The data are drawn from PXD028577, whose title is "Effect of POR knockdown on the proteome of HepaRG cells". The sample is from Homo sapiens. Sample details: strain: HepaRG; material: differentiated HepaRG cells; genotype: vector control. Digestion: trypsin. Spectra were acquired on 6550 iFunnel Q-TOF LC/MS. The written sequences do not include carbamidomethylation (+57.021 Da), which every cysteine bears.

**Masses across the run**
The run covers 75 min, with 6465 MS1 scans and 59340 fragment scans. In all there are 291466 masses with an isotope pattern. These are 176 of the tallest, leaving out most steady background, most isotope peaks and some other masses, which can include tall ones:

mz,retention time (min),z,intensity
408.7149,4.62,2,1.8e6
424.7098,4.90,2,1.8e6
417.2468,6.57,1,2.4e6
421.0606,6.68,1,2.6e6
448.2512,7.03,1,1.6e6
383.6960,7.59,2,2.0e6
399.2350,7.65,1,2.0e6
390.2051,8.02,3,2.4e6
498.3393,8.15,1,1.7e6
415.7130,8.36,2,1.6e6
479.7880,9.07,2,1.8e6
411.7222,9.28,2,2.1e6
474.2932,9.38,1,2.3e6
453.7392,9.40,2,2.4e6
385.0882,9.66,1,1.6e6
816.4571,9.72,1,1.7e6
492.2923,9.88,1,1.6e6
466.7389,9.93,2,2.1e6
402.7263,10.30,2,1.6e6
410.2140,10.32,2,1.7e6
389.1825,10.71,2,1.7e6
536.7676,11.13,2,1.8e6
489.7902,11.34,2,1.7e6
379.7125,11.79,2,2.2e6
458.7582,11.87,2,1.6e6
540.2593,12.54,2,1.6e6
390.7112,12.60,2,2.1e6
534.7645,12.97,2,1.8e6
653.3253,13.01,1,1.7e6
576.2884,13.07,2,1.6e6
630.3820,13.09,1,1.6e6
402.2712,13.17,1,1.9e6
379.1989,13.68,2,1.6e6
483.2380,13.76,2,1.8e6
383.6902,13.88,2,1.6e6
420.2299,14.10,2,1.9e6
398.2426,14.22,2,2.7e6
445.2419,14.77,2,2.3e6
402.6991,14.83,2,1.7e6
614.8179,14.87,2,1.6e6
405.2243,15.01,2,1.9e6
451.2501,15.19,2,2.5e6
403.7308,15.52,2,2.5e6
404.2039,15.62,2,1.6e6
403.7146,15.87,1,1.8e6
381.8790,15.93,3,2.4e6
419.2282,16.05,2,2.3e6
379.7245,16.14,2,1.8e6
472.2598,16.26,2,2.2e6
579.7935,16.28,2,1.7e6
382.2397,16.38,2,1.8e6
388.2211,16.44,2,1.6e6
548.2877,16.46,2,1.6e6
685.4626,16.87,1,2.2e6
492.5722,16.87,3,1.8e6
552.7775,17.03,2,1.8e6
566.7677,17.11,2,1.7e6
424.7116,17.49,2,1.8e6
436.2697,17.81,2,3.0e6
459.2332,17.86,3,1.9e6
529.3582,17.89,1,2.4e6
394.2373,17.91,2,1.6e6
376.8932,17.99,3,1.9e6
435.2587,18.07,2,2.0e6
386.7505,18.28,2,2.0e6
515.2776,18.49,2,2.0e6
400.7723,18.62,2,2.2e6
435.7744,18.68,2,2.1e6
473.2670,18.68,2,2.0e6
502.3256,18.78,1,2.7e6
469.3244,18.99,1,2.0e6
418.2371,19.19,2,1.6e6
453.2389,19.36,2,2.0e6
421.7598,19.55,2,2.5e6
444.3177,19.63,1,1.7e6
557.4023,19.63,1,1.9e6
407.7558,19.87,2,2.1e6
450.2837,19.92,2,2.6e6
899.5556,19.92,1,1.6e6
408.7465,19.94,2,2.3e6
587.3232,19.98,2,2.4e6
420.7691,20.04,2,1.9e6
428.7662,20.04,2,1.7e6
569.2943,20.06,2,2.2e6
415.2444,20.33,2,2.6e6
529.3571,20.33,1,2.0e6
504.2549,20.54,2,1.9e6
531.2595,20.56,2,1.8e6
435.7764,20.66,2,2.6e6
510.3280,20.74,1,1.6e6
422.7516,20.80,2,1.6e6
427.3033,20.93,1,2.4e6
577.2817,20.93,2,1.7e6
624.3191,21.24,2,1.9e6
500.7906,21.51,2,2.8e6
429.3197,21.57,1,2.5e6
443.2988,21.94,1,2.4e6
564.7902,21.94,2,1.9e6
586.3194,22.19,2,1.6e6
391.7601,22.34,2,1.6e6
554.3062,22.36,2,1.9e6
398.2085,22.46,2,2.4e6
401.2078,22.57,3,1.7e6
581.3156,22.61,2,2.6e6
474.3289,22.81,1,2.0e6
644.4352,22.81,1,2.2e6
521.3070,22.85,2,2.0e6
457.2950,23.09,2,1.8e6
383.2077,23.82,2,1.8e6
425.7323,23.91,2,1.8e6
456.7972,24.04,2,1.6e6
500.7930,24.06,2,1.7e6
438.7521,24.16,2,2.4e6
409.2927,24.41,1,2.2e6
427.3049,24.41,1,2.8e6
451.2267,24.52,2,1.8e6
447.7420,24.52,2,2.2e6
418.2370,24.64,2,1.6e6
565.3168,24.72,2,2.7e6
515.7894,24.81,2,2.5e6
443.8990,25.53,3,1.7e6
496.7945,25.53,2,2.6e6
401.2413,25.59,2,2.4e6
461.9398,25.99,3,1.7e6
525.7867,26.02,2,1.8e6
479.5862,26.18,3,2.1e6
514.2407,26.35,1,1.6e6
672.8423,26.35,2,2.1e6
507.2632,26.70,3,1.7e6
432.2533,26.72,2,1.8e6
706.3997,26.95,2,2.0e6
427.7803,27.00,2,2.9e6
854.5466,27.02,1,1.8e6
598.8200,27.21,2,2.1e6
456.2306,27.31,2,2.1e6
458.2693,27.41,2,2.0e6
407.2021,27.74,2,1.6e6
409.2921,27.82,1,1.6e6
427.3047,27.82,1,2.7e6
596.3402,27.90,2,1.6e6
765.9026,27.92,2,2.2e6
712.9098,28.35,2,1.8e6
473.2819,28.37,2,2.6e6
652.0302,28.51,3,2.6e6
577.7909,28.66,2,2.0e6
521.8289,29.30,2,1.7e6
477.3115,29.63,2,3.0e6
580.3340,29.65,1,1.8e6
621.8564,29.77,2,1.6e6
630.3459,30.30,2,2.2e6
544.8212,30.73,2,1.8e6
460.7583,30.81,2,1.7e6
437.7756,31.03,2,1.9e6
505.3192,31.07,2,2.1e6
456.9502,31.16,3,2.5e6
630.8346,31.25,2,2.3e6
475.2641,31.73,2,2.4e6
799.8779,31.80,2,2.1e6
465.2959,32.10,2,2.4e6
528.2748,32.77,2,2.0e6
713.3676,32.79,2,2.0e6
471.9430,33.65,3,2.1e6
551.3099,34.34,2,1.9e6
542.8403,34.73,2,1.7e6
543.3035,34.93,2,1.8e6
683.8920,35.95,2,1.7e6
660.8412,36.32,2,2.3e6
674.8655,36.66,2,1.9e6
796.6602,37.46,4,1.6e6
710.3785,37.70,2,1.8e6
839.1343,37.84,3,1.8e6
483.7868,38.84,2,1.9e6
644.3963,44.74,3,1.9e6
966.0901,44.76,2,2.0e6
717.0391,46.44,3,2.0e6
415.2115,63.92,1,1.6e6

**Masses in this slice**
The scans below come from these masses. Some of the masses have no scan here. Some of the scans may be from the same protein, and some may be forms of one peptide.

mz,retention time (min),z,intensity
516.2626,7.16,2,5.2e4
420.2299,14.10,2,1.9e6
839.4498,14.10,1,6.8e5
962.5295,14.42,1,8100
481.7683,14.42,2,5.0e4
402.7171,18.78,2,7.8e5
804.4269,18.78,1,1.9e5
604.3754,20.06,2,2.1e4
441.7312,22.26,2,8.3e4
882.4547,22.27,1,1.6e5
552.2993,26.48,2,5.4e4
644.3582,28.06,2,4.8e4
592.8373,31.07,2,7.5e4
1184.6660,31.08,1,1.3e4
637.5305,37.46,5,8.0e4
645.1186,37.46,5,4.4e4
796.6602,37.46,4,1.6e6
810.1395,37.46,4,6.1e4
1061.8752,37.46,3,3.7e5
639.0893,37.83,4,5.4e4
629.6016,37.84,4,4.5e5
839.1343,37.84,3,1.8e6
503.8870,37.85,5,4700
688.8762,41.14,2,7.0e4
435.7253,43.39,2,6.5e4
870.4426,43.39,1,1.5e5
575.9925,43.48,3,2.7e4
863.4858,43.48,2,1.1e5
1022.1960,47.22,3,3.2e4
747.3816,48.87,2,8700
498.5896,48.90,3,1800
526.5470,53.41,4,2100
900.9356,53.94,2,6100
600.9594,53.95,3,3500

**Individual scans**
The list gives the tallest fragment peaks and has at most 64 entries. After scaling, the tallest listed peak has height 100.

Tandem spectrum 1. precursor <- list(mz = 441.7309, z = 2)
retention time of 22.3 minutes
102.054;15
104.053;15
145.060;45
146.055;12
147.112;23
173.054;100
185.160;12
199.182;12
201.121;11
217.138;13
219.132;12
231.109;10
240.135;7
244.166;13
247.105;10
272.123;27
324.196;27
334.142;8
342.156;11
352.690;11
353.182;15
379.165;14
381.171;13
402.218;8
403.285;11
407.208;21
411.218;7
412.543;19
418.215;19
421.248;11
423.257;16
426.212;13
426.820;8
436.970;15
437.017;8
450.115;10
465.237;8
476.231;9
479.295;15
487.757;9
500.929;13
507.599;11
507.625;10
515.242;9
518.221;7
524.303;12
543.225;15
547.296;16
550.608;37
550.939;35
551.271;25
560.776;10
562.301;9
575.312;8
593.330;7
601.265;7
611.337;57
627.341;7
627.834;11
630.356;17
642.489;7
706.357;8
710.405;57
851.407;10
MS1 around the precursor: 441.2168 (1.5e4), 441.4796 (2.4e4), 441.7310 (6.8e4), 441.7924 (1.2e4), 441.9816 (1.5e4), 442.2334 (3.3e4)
Shortlist:
1. [Carbamyl]-EVSTYIK (probable, 90%)
Fragment ions:
* 102.054 = imm. E
* 145.060 = a1
* 147.112 = y1
* 173.054 = b1
* 272.123 = b2
* 423.257 = y3
* 524.303 = y4
* 593.330 = y5-H2O
* 611.337 = y5
* 710.405 = y6

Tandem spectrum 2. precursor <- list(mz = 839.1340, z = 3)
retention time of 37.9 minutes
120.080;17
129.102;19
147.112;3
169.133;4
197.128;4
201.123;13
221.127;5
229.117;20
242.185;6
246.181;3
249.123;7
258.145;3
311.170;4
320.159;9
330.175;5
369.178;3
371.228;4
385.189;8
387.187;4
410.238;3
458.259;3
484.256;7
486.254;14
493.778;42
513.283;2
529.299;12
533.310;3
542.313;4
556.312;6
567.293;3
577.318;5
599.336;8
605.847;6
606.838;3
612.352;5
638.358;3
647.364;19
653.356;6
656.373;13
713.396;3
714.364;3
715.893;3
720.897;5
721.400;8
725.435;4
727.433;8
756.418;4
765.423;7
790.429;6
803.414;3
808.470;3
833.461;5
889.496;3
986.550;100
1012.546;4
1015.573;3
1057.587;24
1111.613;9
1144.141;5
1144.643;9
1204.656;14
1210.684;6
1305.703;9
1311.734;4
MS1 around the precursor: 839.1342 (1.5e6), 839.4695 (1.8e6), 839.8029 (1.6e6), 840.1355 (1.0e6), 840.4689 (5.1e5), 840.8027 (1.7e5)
Shortlist:
1. VETGVLKPGMVVTFAPVNVTTEVK (secure, 99%)
Fragment ions:
* 120.080 = imm. F
* 129.102 = y1-H2O
* 147.112 = y1
* 169.133 = internal-PV-CO
* 197.128 = internal-PV
* 201.123 = a2
* 221.127 = internal-TF-CO
* 229.117 = b2
* 242.185 = internal-LK
* 246.181 = y2
* 249.123 = internal-TF
* 258.145 = internal-TGV
* 311.170 = internal-PVN
* 320.159 = internal-TFA
* 369.178 = b4-H2O
* 371.228 = internal-TGVL
* 385.189 = internal-PGMV
* 387.187 = b4
* 410.238 = internal-PVNV
* 458.259 = y4-H2O
* 484.256 = internal-PGMVV
* 486.254 = b5
* 493.778 = y9²⁺
* 529.299 = y10²⁺
* 556.312 = b11²⁺
* 577.318 = y5
* 599.336 = b6
* 605.847 = b12²⁺
* 647.364 = b13-H2O²⁺
* 653.356 = y12²⁺
* 656.373 = b13²⁺
* 720.897 = b14-H2O²⁺
* 721.400 = b14-NH3²⁺
* 727.433 = b7
* 756.418 = b15-H2O²⁺
* 765.423 = b15²⁺
* 790.429 = y7
* 833.461 = prec-NH3³⁺
* 889.496 = y8
* 986.550 = y9
* 1012.546 = b10
* 1015.573 = y19²⁺
* 1057.587 = y10
* 1111.613 = b11
* 1144.141 = y22²⁺
* 1144.643 = y22²⁺ isotope
* 1204.656 = y11
* 1210.684 = b12
* 1305.703 = y12
* 1311.734 = b13

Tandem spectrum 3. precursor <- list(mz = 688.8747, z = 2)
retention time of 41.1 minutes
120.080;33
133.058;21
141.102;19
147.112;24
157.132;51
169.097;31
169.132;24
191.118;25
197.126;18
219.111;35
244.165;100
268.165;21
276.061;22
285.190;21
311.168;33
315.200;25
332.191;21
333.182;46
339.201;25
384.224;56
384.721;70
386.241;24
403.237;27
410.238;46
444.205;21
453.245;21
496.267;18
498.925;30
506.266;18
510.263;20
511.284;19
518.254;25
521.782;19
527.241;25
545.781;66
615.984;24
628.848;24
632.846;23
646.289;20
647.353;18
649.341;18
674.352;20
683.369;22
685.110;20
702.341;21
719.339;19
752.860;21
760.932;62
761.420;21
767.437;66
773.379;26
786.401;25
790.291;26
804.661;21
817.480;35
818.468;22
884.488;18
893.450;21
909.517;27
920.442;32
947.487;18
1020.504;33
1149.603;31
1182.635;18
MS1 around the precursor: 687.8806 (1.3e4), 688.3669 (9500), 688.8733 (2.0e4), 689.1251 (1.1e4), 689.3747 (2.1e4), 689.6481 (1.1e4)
Shortlist:
1. [Carbamyl]-AIDTTQLFSLPK (probable, 90%)
Fragment ions:
* 120.080 = imm. F
* 147.112 = y1
* 244.165 = y2
* 444.205 = b4
* 527.241 = b5-H2O
* 786.401 = b7
* 1020.504 = b9
* 1149.603 = y10

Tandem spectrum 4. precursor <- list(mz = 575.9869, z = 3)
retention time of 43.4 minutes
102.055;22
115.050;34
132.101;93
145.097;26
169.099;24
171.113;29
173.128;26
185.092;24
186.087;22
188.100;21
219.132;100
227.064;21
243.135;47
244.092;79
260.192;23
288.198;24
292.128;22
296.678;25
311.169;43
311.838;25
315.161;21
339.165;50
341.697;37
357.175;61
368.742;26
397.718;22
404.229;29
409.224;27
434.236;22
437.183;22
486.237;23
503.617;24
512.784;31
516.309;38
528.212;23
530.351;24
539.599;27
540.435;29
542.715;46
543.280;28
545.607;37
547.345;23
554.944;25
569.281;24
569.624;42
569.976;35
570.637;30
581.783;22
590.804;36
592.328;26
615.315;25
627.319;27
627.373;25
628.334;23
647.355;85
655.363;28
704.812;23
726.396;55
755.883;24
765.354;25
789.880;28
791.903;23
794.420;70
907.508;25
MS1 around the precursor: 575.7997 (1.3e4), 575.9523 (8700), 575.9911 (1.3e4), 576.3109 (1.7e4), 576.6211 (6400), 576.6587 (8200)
Shortlist:
1. IEIEAVAIQGPLTTASL (probable, 90%)
Fragment ions:
* 102.055 = imm. E
* 132.101 = y1
* 219.132 = y2
* 243.135 = b2
* 627.373 = a6
* 655.363 = b6
* 726.396 = b7

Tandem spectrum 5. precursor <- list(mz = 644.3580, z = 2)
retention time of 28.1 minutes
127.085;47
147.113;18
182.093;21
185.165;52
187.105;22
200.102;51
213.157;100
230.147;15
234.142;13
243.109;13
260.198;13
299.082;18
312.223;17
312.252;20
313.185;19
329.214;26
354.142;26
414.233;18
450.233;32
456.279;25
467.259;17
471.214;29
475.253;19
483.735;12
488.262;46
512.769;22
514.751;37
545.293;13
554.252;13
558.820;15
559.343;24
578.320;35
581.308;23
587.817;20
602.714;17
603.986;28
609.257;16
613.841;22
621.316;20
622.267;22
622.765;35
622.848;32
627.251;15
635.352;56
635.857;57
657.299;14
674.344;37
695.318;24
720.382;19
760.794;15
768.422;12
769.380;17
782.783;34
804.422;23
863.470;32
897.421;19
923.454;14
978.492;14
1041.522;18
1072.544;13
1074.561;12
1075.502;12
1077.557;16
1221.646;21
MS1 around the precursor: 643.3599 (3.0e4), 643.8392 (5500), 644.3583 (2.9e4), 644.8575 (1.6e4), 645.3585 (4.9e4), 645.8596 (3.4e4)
Shortlist:
1. QALK[Carbamyl]NMGEILK (probable, 90%)
Fragment ions:
* 147.113 = y1
* 182.093 = b2-H2O
* 200.102 = b2
* 260.198 = y2
* 313.185 = b3
* 467.259 = b4-NH3
* 488.262 = y8²⁺
* 559.343 = y5
* 581.308 = b5-NH3
* 635.352 = prec-H2O²⁺
* 635.857 = prec-NH3²⁺
* 769.380 = b7-NH3
* 804.422 = y7
* 897.421 = b8-H2O

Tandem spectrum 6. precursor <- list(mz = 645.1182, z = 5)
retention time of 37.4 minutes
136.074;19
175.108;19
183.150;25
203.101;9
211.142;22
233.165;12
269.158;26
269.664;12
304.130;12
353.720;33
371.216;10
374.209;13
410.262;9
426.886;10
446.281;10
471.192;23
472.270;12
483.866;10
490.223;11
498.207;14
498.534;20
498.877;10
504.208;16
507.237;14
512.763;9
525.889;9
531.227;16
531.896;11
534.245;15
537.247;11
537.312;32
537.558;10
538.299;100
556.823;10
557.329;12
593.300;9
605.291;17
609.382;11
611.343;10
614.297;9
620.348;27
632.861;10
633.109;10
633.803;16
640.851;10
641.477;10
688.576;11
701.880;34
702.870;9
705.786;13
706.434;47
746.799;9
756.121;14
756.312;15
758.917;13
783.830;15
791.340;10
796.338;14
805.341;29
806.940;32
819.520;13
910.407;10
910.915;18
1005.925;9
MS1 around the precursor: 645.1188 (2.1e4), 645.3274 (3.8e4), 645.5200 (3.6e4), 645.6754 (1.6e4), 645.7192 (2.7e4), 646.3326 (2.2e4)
Shortlist:
1. TTGIVMDSGDGVTHTVPIYEGYALPHAILR with a potassium ion in place of a proton (+37.956 Da) (unlocalised) (uncertain, 40%)
Fragment ions:
* 136.074 = imm. Y
* 175.108 = a2
* 183.150 = internal-PI-CO
* 203.101 = b2
* 211.142 = internal-PI
* 353.720 = y6²⁺
* 374.209 = internal-PIY
* 410.262 = y7²⁺
* 472.270 = b5
* 538.299 = y14³⁺
* 609.382 = y5
* 611.343 = y11-H2O²⁺
* 620.348 = y11²⁺
* 701.880 = y12²⁺
* 706.434 = y6
* 746.799 = b15-H2O²⁺
* 756.312 = b7
* 796.338 = b16-H2O²⁺
* 805.341 = b16²⁺
* 806.940 = y14²⁺
* 819.520 = y7
* 910.407 = b18²⁺
* 910.915 = b18²⁺ isotope

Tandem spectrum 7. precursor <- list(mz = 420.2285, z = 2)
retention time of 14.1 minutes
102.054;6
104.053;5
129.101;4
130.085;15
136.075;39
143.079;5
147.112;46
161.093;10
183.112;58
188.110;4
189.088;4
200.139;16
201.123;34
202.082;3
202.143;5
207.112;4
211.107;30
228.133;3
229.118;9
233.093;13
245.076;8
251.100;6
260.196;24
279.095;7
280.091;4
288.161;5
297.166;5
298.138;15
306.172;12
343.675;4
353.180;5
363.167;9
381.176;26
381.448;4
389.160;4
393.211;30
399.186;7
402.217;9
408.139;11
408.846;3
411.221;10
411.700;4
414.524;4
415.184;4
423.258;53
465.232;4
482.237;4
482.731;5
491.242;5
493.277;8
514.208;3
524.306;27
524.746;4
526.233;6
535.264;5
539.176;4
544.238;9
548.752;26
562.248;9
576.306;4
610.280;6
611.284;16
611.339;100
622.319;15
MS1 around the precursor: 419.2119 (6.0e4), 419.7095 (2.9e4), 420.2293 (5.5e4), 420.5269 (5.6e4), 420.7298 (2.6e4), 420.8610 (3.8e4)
Compared with scan 1, the neutral mass is about 43.00 Da lighter. Recurring here: that scan's y1, y3, y4 and y5. Moved by the same mass: scan 1's b2 to 229.118.
Shortlist:
1. EVSTYIK (secure, 99%)
Fragment ions:
* 102.054 = a1
* 129.101 = y1-H2O
* 130.085 = y1-NH3
* 136.075 = imm. Y
* 147.112 = y1
* 201.123 = a2
* 211.107 = b2-H2O
* 229.118 = b2
* 260.196 = y2
* 297.166 = y5-H2O²⁺
* 298.138 = b3-H2O
* 306.172 = y5²⁺
* 399.186 = b4-H2O
* 411.221 = prec-H2O²⁺
* 423.258 = y3
* 465.232 = internal-STYI
* 524.306 = y4
* 562.248 = b5-H2O
* 611.339 = y5
Likely interfering peptide: YDEMVESMKK/3 at m/z 420.53, with b2 279.095, b3 408.139, y4 493.277, b4 539.176, y5 622.319

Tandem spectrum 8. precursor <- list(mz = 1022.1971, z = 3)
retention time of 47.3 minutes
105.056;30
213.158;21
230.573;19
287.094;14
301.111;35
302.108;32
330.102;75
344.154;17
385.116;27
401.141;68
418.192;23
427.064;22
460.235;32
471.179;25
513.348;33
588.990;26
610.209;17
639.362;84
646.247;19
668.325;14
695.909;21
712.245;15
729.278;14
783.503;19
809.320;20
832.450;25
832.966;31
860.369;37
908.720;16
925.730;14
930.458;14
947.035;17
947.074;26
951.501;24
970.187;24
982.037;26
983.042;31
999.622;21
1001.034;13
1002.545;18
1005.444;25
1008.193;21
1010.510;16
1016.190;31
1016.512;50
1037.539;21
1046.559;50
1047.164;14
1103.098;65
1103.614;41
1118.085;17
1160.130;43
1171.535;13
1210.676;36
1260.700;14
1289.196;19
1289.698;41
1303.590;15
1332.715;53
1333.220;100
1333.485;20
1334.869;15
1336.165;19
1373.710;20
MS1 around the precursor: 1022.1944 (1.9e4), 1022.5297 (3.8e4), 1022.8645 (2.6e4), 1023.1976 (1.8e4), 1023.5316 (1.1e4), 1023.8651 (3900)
Shortlist:
1. [Carbamyl]-DGNASGTTLLEALDCILPPTRPTDKPLR (uncertain, 40%)
Fragment ions:
* 302.108 = a3
* 330.102 = b3
* 401.141 = b4
* 513.348 = y4
* 639.362 = y11²⁺
* 646.247 = b7
* 695.909 = y12²⁺
* 729.278 = b8-H2O
* 860.369 = b9
* 982.037 = y17²⁺
* 1016.190 = prec-H2O³⁺
* 1016.512 = prec-NH3³⁺
* 1037.539 = y18-H2O²⁺
* 1046.559 = y18²⁺
* 1103.098 = y19²⁺
* 1260.700 = y22²⁺
* 1289.196 = y23²⁺
* 1289.698 = y23²⁺ isotope
* 1332.715 = y24²⁺
* 1333.220 = y24²⁺ isotope

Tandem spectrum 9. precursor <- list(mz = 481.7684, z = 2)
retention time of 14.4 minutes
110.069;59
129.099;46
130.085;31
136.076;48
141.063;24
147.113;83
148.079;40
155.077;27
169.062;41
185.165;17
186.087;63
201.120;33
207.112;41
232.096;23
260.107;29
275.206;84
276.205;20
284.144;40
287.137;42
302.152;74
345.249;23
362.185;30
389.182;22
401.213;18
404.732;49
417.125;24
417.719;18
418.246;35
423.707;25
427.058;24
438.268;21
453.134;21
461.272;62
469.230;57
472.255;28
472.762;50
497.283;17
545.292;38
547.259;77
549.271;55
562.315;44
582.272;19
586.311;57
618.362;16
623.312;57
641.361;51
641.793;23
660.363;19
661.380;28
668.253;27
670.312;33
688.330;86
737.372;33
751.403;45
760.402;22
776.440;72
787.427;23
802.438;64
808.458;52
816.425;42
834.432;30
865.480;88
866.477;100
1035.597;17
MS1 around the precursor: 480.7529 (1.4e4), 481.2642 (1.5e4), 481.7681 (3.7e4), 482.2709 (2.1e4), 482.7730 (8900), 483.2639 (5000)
Shortlist:
1. PGFSIADKK (secure, 99%)
Fragment ions:
* 130.085 = y1-NH3
* 147.113 = y1
* 275.206 = y2
* 302.152 = b3
* 389.182 = b4
* 404.732 = y7²⁺
* 461.272 = y4
* 472.762 = prec-H2O²⁺
* 661.380 = y6
* 688.330 = b7
* 808.458 = y7
* 816.425 = b8
* 865.480 = y8

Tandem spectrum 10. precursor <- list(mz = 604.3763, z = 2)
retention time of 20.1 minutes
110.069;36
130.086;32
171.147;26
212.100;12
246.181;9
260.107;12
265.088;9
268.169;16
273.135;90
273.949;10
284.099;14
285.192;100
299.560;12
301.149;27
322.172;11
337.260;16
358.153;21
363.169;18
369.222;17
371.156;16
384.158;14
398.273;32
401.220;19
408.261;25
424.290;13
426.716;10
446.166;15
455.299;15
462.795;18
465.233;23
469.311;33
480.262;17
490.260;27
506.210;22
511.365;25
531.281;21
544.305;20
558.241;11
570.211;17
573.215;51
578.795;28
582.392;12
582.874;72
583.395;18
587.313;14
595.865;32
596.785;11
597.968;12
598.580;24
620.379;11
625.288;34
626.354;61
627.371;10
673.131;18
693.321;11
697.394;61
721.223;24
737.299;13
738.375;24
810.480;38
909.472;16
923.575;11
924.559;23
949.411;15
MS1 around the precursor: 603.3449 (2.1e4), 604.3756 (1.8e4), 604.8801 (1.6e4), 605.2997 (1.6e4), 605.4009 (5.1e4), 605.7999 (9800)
Shortlist: unknown

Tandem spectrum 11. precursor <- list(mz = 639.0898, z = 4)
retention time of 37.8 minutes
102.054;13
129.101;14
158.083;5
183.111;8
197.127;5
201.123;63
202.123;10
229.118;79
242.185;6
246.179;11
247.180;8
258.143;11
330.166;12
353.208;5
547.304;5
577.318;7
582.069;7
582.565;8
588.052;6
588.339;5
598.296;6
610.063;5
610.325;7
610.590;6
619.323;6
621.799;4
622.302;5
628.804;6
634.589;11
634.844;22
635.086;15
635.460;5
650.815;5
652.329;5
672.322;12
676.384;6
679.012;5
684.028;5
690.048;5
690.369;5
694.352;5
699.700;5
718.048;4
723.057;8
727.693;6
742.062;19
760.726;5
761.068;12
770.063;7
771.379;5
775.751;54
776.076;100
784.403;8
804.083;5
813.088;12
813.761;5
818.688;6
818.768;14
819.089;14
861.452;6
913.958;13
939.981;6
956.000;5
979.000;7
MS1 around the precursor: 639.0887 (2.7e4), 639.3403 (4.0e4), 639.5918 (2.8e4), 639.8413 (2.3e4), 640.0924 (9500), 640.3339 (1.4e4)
Shortlist: no confident match

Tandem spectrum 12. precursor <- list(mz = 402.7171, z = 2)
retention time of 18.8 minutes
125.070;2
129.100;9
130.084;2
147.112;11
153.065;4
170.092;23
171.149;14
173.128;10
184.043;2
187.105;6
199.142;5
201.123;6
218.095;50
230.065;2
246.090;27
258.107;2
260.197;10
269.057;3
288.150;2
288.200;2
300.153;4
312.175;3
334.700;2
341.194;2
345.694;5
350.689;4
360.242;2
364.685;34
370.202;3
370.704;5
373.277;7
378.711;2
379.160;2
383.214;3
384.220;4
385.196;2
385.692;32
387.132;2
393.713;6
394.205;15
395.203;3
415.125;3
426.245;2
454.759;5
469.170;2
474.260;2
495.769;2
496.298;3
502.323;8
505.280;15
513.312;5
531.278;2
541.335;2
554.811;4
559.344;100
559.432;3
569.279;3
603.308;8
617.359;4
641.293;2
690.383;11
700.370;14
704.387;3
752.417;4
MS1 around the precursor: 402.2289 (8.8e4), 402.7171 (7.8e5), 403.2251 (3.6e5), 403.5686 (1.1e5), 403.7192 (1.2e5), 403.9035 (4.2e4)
Relative to scan 5, the neutral mass is about 483.28 Da lighter. Recurring here: that scan's y1, y2 and y5.
Shortlist:
1. NMGEILK (secure, 99%)
Fragment ions:
* 129.100 = y1-H2O
* 130.084 = y1-NH3
* 147.112 = y1
* 218.095 = a2
* 246.090 = b2
* 260.197 = y2
* 300.153 = internal-GEI
* 345.694 = y6²⁺
* 373.277 = y3
* 393.713 = prec-H2O²⁺
* 394.205 = prec-NH3²⁺
* 415.125 = b4-NH3
* 502.323 = y4
* 541.335 = y5-H2O
* 559.344 = y5
* 641.293 = b6-NH3
* 690.383 = y6

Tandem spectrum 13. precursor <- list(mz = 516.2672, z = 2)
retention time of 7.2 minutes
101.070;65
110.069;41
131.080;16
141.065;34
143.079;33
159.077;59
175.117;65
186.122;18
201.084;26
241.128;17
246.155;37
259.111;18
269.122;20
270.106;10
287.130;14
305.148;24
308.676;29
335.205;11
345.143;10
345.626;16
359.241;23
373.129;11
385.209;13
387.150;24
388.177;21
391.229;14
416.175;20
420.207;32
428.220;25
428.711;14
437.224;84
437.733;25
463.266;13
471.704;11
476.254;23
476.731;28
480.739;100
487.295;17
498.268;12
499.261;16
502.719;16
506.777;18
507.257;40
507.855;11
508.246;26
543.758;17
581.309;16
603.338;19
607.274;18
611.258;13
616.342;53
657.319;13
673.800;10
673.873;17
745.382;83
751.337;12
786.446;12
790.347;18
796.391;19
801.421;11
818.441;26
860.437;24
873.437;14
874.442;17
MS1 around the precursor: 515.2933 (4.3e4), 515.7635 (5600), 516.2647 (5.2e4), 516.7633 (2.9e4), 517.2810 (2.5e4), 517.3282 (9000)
Shortlist:
1. ASEQDVRAR (favoured, 65%)
2. ASQEDVRAR (outside chance, 15%)
Fragment ions (top candidate):
* 101.070 = imm. Q
* 131.080 = a2
* 141.065 = b2-H2O
* 159.077 = b2
* 175.117 = y1
* 246.155 = y2
* 270.106 = b3-H2O
* 308.676 = y5²⁺
* 373.129 = internal-EQD
* 388.177 = a4
* 416.175 = b4
* 420.207 = b8-H2O²⁺
* 428.220 = y7-H2O²⁺
* 428.711 = y7-NH3²⁺
* 437.224 = y7²⁺
* 480.739 = y8²⁺
* 507.257 = prec-H2O²⁺
* 616.342 = y5
* 873.437 = y7

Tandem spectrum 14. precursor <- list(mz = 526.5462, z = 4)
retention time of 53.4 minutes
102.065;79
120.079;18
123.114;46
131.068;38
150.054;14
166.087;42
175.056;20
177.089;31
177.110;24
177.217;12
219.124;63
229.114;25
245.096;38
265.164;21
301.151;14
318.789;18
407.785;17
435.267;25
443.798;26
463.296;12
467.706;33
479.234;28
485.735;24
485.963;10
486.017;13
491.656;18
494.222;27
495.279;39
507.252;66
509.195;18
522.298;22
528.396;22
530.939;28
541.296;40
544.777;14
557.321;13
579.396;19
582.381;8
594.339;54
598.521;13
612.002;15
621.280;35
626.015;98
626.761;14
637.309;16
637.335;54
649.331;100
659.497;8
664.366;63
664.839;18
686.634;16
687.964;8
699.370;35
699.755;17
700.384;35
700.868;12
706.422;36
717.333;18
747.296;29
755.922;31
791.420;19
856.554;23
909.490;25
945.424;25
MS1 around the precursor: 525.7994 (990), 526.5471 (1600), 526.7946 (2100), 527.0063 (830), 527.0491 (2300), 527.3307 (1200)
Shortlist:
1. IDLRPVLGEGVPILASFLR and a calcium ion in place of two protons (+37.947 Da), position not fixed by the fragments (uncertain, 40%)
Fragment ions:
* 120.079 = imm. F
* 229.114 = b2
* 435.267 = y3
* 507.252 = b9-H2O²⁺
* 522.298 = y4
* 544.777 = b10²⁺
* 699.370 = b13²⁺
* 706.422 = y6
* 755.922 = b14²⁺
* 791.420 = b15²⁺

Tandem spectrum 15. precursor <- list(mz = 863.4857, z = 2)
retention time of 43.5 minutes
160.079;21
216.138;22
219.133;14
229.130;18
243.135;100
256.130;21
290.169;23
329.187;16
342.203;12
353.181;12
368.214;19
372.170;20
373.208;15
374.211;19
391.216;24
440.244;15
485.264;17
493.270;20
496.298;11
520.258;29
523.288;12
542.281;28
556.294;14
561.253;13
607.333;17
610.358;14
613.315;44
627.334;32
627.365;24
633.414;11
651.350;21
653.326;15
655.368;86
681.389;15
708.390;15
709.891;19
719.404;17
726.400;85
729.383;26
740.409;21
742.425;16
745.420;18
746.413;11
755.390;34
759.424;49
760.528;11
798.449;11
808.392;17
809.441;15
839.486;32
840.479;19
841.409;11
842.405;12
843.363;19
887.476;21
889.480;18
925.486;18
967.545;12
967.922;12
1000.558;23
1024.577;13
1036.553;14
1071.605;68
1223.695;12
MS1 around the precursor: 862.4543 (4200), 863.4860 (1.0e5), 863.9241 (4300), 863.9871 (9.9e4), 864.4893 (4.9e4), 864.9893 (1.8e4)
The same neutral mass as scan 4, at another charge and at about the same time. The peaks in common include that scan's b2, b6, b7 and y2.
Shortlist:
1. IEIEAVAIQGPLTTASL (secure, 99%)
Fragment ions:
* 219.133 = y2
* 243.135 = b2
* 290.169 = y3
* 373.208 = y4-H2O
* 391.216 = y4
* 485.264 = b4
* 556.294 = b5
* 655.368 = b6
* 708.390 = b7-H2O
* 726.400 = b7
* 759.424 = y8
* 839.486 = b8
* 887.476 = y9
* 967.545 = b9
* 1000.558 = y10
* 1024.577 = b10
* 1071.605 = y11
* 1223.695 = y13-H2O

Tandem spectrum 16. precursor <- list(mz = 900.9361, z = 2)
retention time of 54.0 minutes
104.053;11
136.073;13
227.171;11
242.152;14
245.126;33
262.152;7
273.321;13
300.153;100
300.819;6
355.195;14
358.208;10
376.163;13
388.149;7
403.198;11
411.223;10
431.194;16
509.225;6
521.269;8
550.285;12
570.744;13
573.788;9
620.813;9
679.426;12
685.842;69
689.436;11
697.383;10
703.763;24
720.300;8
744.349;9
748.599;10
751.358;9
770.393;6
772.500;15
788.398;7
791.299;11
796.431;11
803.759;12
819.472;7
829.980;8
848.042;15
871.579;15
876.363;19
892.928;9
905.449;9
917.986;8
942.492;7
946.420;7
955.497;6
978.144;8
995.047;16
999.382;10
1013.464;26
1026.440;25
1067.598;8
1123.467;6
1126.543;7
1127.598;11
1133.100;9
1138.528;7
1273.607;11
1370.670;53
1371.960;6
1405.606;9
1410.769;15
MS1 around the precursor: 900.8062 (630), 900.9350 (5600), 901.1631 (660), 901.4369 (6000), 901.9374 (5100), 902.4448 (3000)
Shortlist:
1. ADLMPFLYWNMMLR (probable, 90%)
Fragment ions:
* 104.053 = imm. M
* 136.073 = imm. Y
* 300.153 = b3
* 358.208 = internal-PFL
* 403.198 = a4
* 431.194 = b4
* 521.269 = internal-PFLY
* 550.285 = y4
* 685.842 = y10²⁺
* 751.358 = y11²⁺
* 770.393 = b7-H2O
* 788.398 = b7
* 1013.464 = y7
* 1126.543 = y8
* 1273.607 = y9
* 1370.670 = y10

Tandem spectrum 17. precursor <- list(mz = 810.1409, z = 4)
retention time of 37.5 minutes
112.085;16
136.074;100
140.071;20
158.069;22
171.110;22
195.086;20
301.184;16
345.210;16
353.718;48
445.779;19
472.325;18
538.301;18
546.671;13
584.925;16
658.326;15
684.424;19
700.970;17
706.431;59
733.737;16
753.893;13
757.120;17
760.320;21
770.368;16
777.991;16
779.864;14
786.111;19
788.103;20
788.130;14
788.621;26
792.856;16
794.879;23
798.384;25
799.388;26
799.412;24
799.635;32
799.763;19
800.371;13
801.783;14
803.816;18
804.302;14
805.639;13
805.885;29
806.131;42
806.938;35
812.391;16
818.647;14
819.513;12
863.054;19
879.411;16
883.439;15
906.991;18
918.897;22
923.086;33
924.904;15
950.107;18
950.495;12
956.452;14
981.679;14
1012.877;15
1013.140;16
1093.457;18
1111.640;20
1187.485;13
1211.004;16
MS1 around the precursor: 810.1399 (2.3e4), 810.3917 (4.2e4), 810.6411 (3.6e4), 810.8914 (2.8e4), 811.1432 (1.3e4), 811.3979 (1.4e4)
Shortlist:
1. TTGIVM[Oxidation]DSGDGVTHTVPIYEGYALPHAILR with a potassium ion in place of a proton (+37.956 Da) (unlocalised) (uncertain, 40%)
Fragment ions:
* 112.085 = imm. R-NH3
* 136.074 = imm. Y
* 345.210 = y6-NH3²⁺
* 353.718 = y6²⁺
* 445.779 = y8²⁺
* 472.325 = y4
* 538.301 = y14³⁺
* 706.431 = y6
* 805.639 = prec-H2O⁴⁺
* 805.885 = prec-NH3⁴⁺
* 806.131 = prec-NH3⁴⁺ isotope
* 806.938 = y14²⁺
* 819.513 = y7
* 906.991 = y16²⁺

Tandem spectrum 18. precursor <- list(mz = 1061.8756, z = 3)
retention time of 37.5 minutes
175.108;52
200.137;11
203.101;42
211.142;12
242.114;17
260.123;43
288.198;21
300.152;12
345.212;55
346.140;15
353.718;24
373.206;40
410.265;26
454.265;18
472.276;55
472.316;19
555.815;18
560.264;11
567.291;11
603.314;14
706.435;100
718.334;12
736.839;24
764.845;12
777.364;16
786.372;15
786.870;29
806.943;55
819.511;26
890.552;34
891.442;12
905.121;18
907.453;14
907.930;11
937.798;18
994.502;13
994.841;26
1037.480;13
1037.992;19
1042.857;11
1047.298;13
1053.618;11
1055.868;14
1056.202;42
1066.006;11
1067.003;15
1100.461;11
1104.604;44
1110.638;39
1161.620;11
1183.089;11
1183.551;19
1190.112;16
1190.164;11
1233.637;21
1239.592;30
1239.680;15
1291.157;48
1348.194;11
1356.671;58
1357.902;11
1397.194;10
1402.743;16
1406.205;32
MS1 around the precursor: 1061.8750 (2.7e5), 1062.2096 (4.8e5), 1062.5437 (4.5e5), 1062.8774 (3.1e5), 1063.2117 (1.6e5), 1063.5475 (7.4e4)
Shortlist:
1. TTGIVMDSGDGVTHTVPIYEGYALPHAILR (secure, 99%)
Fragment ions:
* 175.108 = a2
* 203.101 = b2
* 211.142 = internal-PI
* 242.114 = b3-H2O
* 260.123 = b3
* 288.198 = y2
* 345.212 = y6-NH3²⁺
* 346.140 = internal-VMD
* 353.718 = y6²⁺
* 373.206 = b4
* 410.265 = y7²⁺
* 454.265 = b5-H2O
* 472.276 = b5
* 472.316 = y4
* 555.815 = y10²⁺
* 603.314 = b6
* 706.435 = y6
* 718.334 = b7
* 736.839 = b15²⁺
* 777.364 = b16-H2O²⁺
* 786.372 = b16²⁺
* 806.943 = y14²⁺
* 819.511 = y7
* 890.552 = y8
* 891.442 = b18²⁺
* 994.502 = y28³⁺
* 994.841 = y28³⁺ isotope
* 1037.480 = b20²⁺
* 1053.618 = y9
* 1055.868 = prec-H2O³⁺
* 1056.202 = prec-NH3³⁺
* 1066.006 = b21²⁺
* 1110.638 = y10
* 1161.620 = y21²⁺
* 1190.112 = y22²⁺
* 1233.637 = y23²⁺
* 1239.592 = b24²⁺
* 1239.680 = y11
* 1291.157 = y24²⁺
* 1356.671 = b26²⁺
* 1397.194 = y26-H2O²⁺
* 1402.743 = y12
* 1406.205 = y26²⁺

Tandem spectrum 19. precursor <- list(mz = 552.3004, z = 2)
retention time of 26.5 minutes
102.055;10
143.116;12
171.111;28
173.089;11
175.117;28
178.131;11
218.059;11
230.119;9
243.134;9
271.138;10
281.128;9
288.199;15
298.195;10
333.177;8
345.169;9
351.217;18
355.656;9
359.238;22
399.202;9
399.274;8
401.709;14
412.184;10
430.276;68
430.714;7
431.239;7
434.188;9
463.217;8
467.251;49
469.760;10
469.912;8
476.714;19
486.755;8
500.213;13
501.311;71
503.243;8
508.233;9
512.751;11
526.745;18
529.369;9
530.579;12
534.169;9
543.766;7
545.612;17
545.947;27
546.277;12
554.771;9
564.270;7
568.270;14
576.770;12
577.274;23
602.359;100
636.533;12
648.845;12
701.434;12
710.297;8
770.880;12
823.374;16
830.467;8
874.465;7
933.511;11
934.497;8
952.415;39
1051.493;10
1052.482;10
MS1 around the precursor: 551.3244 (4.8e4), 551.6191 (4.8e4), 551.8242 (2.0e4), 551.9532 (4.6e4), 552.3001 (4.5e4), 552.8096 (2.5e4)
Shortlist:
1. CLEVTAAALR (secure, 99%)
Fragment ions:
* 102.055 = imm. E
* 175.117 = y1
* 288.199 = y2
* 351.217 = y7²⁺
* 359.238 = y3
* 430.276 = y4
* 501.311 = y5
* 602.359 = y6
* 701.434 = y7
* 830.467 = y8

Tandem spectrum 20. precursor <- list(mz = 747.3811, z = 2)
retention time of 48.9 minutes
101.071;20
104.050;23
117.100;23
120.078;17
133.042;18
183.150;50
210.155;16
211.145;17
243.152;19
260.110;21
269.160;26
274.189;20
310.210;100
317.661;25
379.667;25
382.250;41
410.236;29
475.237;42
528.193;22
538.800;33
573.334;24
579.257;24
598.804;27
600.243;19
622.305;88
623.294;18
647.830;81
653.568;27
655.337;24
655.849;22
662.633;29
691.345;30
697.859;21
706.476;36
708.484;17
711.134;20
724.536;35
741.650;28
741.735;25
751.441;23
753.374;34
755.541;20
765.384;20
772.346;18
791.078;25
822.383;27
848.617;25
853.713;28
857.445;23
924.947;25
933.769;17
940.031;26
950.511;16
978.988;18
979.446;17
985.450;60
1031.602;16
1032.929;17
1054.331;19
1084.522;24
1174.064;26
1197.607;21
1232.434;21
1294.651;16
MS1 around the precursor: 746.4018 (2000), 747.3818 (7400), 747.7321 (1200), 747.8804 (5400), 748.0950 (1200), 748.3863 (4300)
Shortlist:
1. [Carbamyl]-GVPLVYEAFNWR (probable, 85%)
Fragment ions:
* 120.078 = imm. F
* 269.160 = a3
* 310.210 = internal-VPL
* 410.236 = b4
* 475.237 = y3
* 622.305 = y4
* 647.830 = y10²⁺
* 822.383 = y6
* 985.450 = y7
* 1084.522 = y8
* 1197.607 = y9
* 1294.651 = y10

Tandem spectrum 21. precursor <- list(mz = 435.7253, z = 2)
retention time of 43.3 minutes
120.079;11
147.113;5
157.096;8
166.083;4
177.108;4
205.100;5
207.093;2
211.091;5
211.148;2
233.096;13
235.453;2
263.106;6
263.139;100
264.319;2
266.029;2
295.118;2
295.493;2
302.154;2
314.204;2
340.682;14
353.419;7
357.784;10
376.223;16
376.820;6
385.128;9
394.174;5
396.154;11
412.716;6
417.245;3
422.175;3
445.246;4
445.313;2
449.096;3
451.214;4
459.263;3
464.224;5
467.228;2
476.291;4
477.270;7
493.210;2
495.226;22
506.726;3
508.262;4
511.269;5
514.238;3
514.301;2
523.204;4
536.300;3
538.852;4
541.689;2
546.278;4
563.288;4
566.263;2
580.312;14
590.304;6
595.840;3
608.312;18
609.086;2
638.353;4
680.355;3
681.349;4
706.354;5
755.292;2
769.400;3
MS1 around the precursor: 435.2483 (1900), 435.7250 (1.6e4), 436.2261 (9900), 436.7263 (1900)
Shortlist:
1. TMYVLPF (probable, 85%)
2. TMYVIPF (outside chance, 10%)
Fragment ions (top candidate):
* 120.079 = imm. F
* 166.083 = y1
* 205.100 = a2
* 233.096 = b2
* 263.139 = y2
* 376.223 = y3
* 396.154 = b3
* 467.228 = a4
* 495.226 = b4
* 580.312 = a5
* 590.304 = b5-H2O
* 608.312 = b5
* 638.353 = y5
* 769.400 = y6

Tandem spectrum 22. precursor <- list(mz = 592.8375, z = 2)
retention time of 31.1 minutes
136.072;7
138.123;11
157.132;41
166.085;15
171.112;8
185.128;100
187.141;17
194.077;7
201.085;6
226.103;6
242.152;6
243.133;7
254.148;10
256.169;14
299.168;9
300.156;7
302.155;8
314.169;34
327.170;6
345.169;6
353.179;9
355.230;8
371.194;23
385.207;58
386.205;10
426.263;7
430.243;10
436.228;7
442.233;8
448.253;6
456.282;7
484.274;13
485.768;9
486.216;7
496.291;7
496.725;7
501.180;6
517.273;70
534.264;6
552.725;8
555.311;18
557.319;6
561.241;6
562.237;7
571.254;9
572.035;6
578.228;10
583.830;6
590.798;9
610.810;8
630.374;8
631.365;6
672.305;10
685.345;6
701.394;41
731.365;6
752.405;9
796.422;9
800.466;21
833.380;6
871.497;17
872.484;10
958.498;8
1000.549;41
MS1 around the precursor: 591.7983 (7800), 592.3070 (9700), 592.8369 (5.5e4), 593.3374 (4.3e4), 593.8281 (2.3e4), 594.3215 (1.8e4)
Shortlist:
1. AIEAVAISPWK (secure, 99%)
Fragment ions:
* 157.132 = a2
* 171.112 = internal-AV
* 185.128 = b2
* 201.085 = internal-EA
* 243.133 = internal-IE
* 300.156 = internal-EAV
* 314.169 = b3
* 355.230 = internal-AVAI
* 371.194 = internal-EAVA
* 385.207 = b4
* 430.243 = y3
* 456.282 = a5
* 484.274 = b5
* 517.273 = y4
* 555.311 = b6
* 557.319 = y10²⁺
* 583.830 = prec-H2O²⁺
* 701.394 = y6
* 800.466 = y7
* 871.497 = y8
* 1000.549 = y9

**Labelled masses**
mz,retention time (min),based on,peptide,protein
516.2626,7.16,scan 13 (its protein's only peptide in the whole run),ASEQDVRAR (uncertain),"UAP1L1, if the peptide is right (rests on one peptide)"
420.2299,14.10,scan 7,EVSTYIK,EEF1A1 (or a close relative)
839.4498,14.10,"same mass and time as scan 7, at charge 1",EVSTYIK,EEF1A1 (or a close relative)
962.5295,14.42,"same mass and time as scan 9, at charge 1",PGFSIADKK,RPL11
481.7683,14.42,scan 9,PGFSIADKK,RPL11
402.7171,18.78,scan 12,NMGEILK,RIDA
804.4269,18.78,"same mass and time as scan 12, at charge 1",NMGEILK,RIDA
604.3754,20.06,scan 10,unlabelled,-
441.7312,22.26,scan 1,[Carbamyl]-EVSTYIK,EEF1A1 (or a close relative)
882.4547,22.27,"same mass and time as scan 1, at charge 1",[Carbamyl]-EVSTYIK,EEF1A1 (or a close relative)
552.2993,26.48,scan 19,CLEVTAAALR,RNPEP
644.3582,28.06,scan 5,QALK[Carbamyl]NMGEILK,RIDA
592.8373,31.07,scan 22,AIEAVAISPWK,RNPEP
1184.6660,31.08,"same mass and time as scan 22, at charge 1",AIEAVAISPWK,RNPEP
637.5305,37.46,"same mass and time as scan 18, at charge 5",TTGIVMDSGDGVTHTVPIYEGYALPHAILR,ACTG1 (or a close relative)
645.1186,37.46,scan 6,"TTGIVMDSGDGVTHTVPIYEGYALPHAILR, carrying a potassium ion in place of a proton (+37.956 Da) at an undetermined site (only a guess)","ACTG1 (or a close relative), if the peptide is right"
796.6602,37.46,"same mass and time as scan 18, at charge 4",TTGIVMDSGDGVTHTVPIYEGYALPHAILR,ACTG1 (or a close relative)
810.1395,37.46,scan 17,TTGIVM[Oxidation]DSGDGVTHTVPIYEGYALPHAILR with a potassium ion in place of a proton (+37.956 Da); the site is not settled (only a guess),"ACTG1 (or a close relative), if the peptide is right"
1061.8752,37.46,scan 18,TTGIVMDSGDGVTHTVPIYEGYALPHAILR,ACTG1 (or a close relative)
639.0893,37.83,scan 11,unlabelled,-
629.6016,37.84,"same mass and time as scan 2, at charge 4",VETGVLKPGMVVTFAPVNVTTEVK,EEF1A1 (or a close relative)
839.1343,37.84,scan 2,VETGVLKPGMVVTFAPVNVTTEVK,EEF1A1 (or a close relative)
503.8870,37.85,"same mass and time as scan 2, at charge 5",VETGVLKPGMVVTFAPVNVTTEVK,EEF1A1 (or a close relative)
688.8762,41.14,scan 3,[Carbamyl]-AIDTTQLFSLPK,PCK2
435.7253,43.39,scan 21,TMYVLPF,PCK2 (or a close relative)
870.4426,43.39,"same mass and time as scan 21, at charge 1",TMYVLPF,PCK2 (or a close relative)
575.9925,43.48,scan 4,IEIEAVAIQGPLTTASL,RIDA
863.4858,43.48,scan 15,IEIEAVAIQGPLTTASL,RIDA
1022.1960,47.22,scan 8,[Carbamyl]-DGNASGTTLLEALDCILPPTRPTDKPLR (only a guess),"EEF1A1 (or a close relative), if the peptide is right"
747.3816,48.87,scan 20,[Carbamyl]-GVPLVYEAFNWR,PCK2
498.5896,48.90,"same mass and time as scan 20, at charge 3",[Carbamyl]-GVPLVYEAFNWR,PCK2
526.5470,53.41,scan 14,"IDLRPVLGEGVPILASFLR, carrying a calcium ion in place of two protons (+37.947 Da) at an undetermined site (only a guess)","CAND1, if the peptide is right"
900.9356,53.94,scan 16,ADLMPFLYWNMMLR,SQOR
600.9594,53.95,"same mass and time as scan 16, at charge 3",ADLMPFLYWNMMLR,SQOR

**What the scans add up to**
- Scans 1, 2 and 7: 2 peptides of Elongation factor 1-alpha 1 (EEF1A1, P68104). These scans cover residues 173-179 and 267-290 of its 462 residues. Each could also come from a close relative. Scan 8 may belong here too.
- Scans 3, 20 and 21: 3 peptides of Phosphoenolpyruvate carboxykinase [GTP], mitochondrial (PCK2, Q16822). These scans cover residues 156-162, 458-469 and 589-600 of its 640 residues. 1 of the peptides could also come from a close relative.
- Scans 4, 5, 12 and 15: 3 peptides of 2-iminobutanoate/2-iminopropanoate deaminase (RIDA, P52758). These scans cover residues 57-67 and 121-137 of its 137 residues.
- Scans 19 and 22: 2 peptides of Aminopeptidase B (RNPEP, Q9H4A4). These scans cover residues 85-94 and 521-531 of its 650 residues.